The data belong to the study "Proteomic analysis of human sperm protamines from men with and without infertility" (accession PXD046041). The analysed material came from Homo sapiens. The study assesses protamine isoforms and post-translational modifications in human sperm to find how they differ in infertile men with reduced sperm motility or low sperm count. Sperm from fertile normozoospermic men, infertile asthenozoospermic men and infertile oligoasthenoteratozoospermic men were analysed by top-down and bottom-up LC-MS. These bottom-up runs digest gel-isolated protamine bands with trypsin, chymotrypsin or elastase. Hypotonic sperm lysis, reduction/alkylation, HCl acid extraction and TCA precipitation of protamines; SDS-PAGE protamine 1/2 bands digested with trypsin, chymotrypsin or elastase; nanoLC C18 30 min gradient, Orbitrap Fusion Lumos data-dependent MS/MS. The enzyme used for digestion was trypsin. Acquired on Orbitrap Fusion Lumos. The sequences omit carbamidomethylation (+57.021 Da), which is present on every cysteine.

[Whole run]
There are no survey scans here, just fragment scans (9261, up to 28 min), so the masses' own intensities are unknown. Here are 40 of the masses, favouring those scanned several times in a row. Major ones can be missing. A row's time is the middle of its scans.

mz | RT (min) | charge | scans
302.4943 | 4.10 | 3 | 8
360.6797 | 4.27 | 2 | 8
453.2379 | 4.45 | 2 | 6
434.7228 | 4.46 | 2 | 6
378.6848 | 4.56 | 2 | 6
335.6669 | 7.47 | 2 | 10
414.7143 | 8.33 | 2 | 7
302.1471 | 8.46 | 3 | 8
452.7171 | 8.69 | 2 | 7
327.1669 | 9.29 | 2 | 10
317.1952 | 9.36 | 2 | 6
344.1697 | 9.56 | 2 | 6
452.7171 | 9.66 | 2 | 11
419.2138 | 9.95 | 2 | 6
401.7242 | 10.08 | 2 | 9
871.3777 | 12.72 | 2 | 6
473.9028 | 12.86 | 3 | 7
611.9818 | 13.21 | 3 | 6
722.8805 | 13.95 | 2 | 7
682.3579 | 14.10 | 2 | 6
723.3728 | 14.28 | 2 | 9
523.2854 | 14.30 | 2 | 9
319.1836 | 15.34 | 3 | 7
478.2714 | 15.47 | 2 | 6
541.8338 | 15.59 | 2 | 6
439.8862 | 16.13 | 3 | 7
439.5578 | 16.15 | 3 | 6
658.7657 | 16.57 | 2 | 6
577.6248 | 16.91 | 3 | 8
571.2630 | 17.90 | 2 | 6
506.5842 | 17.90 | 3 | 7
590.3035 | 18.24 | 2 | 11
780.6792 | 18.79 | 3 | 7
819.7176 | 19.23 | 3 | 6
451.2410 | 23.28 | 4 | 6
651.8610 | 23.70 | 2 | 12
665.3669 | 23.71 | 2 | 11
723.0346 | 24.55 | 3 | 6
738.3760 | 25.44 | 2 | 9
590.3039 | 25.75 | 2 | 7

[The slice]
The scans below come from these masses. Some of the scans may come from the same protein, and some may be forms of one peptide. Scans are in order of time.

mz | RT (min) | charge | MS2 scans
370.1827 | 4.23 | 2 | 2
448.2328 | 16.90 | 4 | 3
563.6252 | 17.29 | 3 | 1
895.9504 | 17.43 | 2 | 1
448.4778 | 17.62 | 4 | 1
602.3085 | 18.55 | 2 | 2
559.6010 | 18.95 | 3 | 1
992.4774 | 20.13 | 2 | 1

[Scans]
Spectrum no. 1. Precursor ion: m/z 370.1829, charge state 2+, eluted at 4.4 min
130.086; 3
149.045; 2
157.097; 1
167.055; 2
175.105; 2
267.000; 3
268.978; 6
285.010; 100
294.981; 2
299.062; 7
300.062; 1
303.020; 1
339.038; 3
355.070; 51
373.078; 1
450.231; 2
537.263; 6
Proposed peptides:
#1 TTSSSTR - 90%
Ions assigned:
175.105,a2
450.231,y4
537.263,y5

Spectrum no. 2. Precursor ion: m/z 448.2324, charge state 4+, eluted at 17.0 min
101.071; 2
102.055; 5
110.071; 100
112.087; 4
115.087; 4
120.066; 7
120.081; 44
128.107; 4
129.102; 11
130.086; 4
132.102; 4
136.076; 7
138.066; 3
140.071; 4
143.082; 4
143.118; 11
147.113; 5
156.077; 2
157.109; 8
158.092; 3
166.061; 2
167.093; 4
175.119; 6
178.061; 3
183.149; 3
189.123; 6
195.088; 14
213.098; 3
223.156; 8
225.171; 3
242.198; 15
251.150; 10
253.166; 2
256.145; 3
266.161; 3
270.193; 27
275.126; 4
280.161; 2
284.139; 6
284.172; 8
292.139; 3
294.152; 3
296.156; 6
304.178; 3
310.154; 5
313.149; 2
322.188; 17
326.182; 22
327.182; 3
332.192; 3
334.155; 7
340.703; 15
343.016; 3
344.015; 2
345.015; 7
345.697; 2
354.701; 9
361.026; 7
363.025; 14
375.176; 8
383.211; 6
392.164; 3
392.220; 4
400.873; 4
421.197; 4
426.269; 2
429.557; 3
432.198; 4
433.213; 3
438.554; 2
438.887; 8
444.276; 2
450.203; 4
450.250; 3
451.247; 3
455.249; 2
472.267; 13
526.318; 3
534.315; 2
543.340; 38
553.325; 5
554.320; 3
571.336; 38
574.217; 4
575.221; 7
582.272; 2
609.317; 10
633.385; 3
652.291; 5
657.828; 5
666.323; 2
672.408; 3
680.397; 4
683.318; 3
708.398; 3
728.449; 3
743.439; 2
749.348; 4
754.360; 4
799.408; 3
Proposed peptides:
#1 HLAQHLNNDRNPLFT - 90%
Ions assigned:
101.071,imm. Q
102.055,y1-H2O
110.071,imm. H
112.087,imm. R-NH3
120.066,y1
120.081,imm. F
223.156,a2
251.150,b2
294.152,b5++
304.178,b3-H2O
322.188,b3
433.213,b4-NH3
438.554,b11+++
450.250,b4

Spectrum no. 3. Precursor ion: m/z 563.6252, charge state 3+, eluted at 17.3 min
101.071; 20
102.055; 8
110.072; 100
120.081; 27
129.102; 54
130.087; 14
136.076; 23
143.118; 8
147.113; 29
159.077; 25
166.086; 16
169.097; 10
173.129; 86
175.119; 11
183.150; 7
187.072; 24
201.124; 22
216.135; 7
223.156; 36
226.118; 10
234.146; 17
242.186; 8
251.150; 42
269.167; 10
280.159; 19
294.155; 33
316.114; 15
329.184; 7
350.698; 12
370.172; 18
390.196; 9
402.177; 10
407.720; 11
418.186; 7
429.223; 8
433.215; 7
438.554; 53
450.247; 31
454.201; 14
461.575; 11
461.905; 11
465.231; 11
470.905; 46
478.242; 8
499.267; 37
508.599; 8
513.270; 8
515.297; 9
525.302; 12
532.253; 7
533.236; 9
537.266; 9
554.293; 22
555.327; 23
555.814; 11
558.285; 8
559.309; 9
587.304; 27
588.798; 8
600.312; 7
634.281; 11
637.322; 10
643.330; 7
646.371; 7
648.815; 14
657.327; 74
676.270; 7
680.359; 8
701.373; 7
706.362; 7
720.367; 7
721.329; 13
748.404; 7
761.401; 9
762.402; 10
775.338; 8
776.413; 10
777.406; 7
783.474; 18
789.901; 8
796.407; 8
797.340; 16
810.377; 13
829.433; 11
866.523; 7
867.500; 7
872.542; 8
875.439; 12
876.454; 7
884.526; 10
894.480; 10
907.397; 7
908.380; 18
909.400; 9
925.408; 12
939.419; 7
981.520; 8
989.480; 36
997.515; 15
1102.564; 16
Relative to scan 2, the neutral mass is about 101.05 Da lighter. The peaks in common include that scan's b2, b4 and b5++.
Proposed peptides:
#1 HLAQHLNNDRNPLF - 99%
Ions assigned:
101.071,imm. Q
110.072,imm. H
120.081,imm. F
166.086,y1
223.156,a2
251.150,b2
294.155,b5++
350.698,b6++
407.720,b7++
429.223,y7-H2O++
433.215,b4-NH3
450.247,b4
559.309,a5
587.304,b5
600.312,b10++
646.371,y5
648.815,b11-NH3++
657.327,b11++
761.401,y6
762.402,b13++
776.413,y13++
875.439,y7
989.480,y8
1102.564,y9

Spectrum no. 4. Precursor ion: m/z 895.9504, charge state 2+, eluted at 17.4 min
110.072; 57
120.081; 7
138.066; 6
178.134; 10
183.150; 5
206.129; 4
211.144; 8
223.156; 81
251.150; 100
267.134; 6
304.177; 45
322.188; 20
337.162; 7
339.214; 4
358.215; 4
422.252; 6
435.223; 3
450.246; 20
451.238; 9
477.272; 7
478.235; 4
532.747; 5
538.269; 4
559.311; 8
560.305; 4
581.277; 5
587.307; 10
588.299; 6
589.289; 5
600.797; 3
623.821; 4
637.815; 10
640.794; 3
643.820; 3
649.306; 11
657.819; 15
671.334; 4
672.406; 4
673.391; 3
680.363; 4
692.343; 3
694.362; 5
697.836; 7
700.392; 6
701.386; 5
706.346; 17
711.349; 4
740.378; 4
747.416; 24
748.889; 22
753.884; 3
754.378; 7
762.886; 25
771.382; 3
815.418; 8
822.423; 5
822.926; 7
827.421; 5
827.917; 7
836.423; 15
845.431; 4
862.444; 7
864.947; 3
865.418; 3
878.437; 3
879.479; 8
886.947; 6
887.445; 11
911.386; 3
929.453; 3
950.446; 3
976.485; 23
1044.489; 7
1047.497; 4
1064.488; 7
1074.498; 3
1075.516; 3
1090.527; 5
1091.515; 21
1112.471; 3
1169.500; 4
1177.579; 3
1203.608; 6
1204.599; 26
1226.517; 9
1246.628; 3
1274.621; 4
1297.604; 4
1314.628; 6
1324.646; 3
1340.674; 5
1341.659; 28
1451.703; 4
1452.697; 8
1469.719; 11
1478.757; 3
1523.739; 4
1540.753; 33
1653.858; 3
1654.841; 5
Compared with scan 2, this peptide measures about 0.99 Da heavier. Recurring here: scan 2's b2, b3 and b4.
Proposed peptides:
#1 HLAQHLN[Deamidated]NDRNPLFT - 99%
Ions assigned:
110.072,imm. H
120.081,imm. F
183.150,int. PL-CO
211.144,int. PL
223.156,a2
251.150,b2
267.134,y2
304.177,b3-H2O
322.188,b3
337.162,int. AQH
358.215,int. PLF
422.252,a4
450.246,b4
477.272,y4
559.311,a5
587.307,b5
600.797,b10++
649.306,b11-NH3++
657.819,b11++
671.334,y11++
697.836,b12-NH3++
700.392,b6
706.346,b12++
747.416,y6
753.884,b13-H2O++
754.378,b13-NH3++
762.886,b13++
815.418,b7
827.421,y14++
827.917,b14-NH3++
836.423,b14++
862.444,y7
886.947,p-H2O++
887.445,p-NH3++
929.453,b8
976.485,y8
1044.489,b9
1091.515,y9
1204.599,y10
1297.604,b11-NH3
1314.628,b11
1341.659,y11
1451.703,y12-H2O
1452.697,y12-NH3
1469.719,y12
1523.739,y13-NH3
1540.753,y13

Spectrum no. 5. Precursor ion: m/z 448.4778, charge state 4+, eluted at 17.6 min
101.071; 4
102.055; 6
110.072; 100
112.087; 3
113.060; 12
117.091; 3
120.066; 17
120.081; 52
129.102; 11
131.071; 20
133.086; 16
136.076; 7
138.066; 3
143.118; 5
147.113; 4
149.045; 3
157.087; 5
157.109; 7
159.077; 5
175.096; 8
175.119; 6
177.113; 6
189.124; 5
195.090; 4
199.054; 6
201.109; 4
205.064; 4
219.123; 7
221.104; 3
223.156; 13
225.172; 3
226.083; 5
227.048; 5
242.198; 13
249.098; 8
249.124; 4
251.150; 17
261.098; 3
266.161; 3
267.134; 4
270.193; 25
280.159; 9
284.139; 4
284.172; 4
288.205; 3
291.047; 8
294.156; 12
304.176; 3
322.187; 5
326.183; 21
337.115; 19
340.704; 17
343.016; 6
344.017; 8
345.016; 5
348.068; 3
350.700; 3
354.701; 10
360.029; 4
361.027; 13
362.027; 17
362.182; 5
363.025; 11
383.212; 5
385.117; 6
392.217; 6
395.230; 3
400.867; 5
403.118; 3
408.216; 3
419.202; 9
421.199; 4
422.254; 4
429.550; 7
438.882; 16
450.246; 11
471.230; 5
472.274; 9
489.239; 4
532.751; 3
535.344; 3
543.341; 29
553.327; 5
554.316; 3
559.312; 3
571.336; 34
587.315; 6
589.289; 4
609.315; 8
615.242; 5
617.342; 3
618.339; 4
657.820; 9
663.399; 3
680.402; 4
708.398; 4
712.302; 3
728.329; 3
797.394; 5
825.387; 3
Proposed peptides:
#1 HLAQHLNNDRN[Deamidated]PLFT - 40%
#2 HLAQHLNN[Deamidated]DRNPLFT - 30%
#3 HLAQHLN[Deamidated]NDRNPLFT - 30%
Ions assigned, taking the likeliest candidate:
101.071,imm. Q
102.055,y1-H2O
110.072,imm. H
112.087,imm. R-NH3
120.066,y1
120.081,imm. F
223.156,a2
249.124,y2-H2O
251.150,b2
267.134,y2
294.156,b5++
304.176,b3-H2O
322.187,b3
350.700,b6++
422.254,a4
438.882,b11+++
450.246,b4
471.230,b12+++
489.239,y8++
657.820,b11++

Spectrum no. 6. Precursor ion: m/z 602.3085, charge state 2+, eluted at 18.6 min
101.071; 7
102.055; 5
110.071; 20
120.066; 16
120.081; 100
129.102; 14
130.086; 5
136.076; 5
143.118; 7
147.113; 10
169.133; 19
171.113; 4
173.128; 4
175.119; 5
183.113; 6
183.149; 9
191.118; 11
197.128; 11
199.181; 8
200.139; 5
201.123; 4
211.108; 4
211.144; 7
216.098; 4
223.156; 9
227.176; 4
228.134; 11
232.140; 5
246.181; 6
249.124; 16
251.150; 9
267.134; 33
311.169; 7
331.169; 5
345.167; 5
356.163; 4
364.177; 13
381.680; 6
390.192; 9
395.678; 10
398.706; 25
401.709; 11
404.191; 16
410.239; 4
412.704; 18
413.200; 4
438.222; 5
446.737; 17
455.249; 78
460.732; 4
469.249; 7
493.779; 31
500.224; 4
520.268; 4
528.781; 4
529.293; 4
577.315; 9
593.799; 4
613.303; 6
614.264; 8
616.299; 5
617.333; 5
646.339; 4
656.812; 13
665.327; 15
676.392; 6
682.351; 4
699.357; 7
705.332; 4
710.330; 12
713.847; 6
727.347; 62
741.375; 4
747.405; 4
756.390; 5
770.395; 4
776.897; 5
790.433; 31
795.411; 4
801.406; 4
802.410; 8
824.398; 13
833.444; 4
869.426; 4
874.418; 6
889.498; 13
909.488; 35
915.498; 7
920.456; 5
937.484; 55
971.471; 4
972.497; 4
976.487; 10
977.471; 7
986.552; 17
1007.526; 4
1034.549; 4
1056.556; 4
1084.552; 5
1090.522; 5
Compared with scan 4, the neutral mass is about 587.28 Da lighter. Shared peaks include scan 4's y2, y6 and y8. Shifted by that mass, divided by the ion's charge: that scan's b7 to 228.134 (b2 here), b11 to 727.347 (b6 here), b11++ to 364.177 (b6++ here), b12++ to 412.704 (b7++ here), b13++ to 469.249 (b8++ here).
Proposed peptides:
#1 LNNDRNPLFT - 99%
Ions assigned:
102.055,y1-H2O
120.066,y1
120.081,imm. F
200.139,a2
211.108,b2-NH3
228.134,b2
249.124,y2-H2O
267.134,y2
364.177,b6++
404.191,b7-NH3++
412.704,b7++
460.732,b8-NH3++
469.249,b8++
500.224,int. NNDR
593.799,p-NH3++
613.303,b5
699.357,a6
710.330,b6-NH3
727.347,b6
747.405,y6
824.398,b7
909.488,a8
920.456,b8-NH3
937.484,b8
976.487,y8
1056.556,a9
1084.552,b9
1090.522,y9

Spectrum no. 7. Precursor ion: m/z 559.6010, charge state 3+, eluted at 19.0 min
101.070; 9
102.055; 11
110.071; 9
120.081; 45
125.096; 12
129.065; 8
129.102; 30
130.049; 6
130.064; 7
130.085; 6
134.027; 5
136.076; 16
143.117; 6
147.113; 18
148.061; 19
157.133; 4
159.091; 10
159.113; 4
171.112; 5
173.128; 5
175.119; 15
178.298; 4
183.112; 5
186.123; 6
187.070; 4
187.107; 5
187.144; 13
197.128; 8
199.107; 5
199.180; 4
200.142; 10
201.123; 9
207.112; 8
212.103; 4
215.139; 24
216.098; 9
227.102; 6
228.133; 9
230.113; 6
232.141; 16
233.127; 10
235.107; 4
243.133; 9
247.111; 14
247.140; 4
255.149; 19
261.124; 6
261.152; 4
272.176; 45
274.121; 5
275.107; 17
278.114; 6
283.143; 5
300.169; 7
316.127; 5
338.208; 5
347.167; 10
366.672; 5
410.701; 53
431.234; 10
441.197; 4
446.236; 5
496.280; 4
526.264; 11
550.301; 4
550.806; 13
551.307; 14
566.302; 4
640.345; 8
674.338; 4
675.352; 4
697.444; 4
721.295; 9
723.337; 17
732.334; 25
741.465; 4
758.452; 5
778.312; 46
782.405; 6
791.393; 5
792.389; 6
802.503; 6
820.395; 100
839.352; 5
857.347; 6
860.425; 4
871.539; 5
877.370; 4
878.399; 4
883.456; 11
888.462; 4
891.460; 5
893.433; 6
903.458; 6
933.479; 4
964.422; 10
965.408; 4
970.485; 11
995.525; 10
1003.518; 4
Proposed peptides:
#1 EILGTAQSVGCN[Deamidated]VDGR - 99%
Ions assigned:
101.070,imm. Q
102.055,a1
175.119,y1
215.139,a2
232.141,y2
243.133,b2
338.208,b3-H2O
347.167,y3
441.197,y13+++
446.236,y4
496.280,b5-H2O
721.295,y6
778.312,y7
782.405,b8-H2O
964.422,y9

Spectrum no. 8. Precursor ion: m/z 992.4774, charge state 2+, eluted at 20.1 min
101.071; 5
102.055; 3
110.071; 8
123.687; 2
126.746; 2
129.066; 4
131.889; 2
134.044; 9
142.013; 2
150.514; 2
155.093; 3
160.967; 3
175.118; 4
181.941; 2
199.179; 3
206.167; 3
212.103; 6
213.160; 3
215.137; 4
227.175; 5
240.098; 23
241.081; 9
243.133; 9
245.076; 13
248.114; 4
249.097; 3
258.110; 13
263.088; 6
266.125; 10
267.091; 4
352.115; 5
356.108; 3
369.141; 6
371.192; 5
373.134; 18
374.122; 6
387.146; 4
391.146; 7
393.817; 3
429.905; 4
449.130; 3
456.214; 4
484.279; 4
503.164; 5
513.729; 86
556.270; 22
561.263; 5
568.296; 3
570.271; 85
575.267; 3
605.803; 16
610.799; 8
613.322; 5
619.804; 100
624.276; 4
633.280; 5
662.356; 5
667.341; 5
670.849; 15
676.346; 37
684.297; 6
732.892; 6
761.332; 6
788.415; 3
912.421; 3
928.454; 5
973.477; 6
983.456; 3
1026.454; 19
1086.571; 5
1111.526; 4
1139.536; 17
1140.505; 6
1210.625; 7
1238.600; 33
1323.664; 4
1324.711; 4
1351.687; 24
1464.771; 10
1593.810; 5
Proposed peptides:
#1 HQHGSHGGLDIVIIEQED - 99%
Ions assigned:
101.071,imm. Q
102.055,imm. E
110.071,imm. H
134.044,y1
199.179,int. II-CO
213.160,int. IV
215.137,int. IE-CO
227.175,int. II
240.098,int. EQ-H2O
243.133,int. IE
245.076,y2-H2O
248.114,b2-H2O
249.097,b2-NH3
258.110,int. EQ
263.088,y2
266.125,b2
371.192,int. IEQ
373.134,y3-H2O
374.122,y3-NH3
391.146,y3
456.214,b9++
484.279,int. IIEQ
503.164,y4-NH3
513.729,b10++
561.263,b11-H2O++
570.271,b11++
610.799,b12-H2O++
619.804,b12++
633.280,y5
667.341,b13-H2O++
676.346,b13++
684.297,b6
732.892,b14++
1026.454,b10
1139.536,b11
1238.600,b12
1351.687,b13
1464.771,b14
1593.810,b15

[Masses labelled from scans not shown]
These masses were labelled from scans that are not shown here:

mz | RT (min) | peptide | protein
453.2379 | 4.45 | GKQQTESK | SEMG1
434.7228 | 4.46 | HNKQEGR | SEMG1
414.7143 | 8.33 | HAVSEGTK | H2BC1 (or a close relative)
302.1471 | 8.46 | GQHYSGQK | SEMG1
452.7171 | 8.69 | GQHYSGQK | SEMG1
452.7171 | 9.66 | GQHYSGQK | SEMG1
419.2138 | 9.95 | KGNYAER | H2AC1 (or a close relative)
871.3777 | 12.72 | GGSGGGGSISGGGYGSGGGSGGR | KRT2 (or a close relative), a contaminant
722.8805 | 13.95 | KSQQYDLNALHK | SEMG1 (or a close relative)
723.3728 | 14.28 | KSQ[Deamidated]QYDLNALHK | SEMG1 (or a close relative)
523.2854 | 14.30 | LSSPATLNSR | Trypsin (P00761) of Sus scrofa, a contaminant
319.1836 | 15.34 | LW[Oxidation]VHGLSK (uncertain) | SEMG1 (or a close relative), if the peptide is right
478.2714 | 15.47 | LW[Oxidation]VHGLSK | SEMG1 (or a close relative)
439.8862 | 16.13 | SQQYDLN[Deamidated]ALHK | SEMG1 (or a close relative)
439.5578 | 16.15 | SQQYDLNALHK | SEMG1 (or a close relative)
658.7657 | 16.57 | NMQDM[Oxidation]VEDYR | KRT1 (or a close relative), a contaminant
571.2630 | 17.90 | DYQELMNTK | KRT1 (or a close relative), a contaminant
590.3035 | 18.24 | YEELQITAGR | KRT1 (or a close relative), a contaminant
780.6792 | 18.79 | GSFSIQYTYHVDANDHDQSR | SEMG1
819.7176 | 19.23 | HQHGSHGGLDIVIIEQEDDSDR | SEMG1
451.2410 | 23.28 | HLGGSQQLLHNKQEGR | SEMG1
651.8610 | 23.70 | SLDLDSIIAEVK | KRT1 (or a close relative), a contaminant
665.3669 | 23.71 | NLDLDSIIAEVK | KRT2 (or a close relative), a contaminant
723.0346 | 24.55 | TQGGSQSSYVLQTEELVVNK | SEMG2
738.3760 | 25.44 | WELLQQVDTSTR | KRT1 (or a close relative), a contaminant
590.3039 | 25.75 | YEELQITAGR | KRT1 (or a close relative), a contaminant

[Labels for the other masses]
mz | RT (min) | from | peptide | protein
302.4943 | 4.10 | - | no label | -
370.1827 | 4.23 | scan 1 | TTSSSTR | KRT1 (or a close relative), a contaminant
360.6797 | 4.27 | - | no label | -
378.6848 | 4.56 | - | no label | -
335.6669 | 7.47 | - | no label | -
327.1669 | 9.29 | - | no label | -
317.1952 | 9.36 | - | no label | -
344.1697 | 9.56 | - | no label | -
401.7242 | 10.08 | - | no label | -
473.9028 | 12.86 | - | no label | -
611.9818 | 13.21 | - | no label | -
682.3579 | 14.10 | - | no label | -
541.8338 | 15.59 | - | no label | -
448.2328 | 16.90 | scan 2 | HLAQHLNNDRNPLFT | SEMG1
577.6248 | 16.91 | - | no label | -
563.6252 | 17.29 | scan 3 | HLAQHLNNDRNPLF | SEMG1
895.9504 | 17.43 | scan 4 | HLAQHLN[Deamidated]NDRNPLFT | SEMG1
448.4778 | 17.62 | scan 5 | HLAQHLNNDRN[Deamidated]PLFT (site uncertain) | SEMG1
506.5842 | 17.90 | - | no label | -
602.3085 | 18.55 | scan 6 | LNNDRNPLFT | SEMG1
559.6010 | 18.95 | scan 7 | EILGTAQSVGCN[Deamidated]VDGR | RPL12
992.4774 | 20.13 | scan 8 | HQHGSHGGLDIVIIEQED | SEMG1

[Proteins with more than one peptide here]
- Scans 2, 3, 4, 5, 6 and 8: 4 peptides of Semenogelin-1 (SEMG1, P04279). These scans cover residues 426-443 and 448-462 of its 462 residues.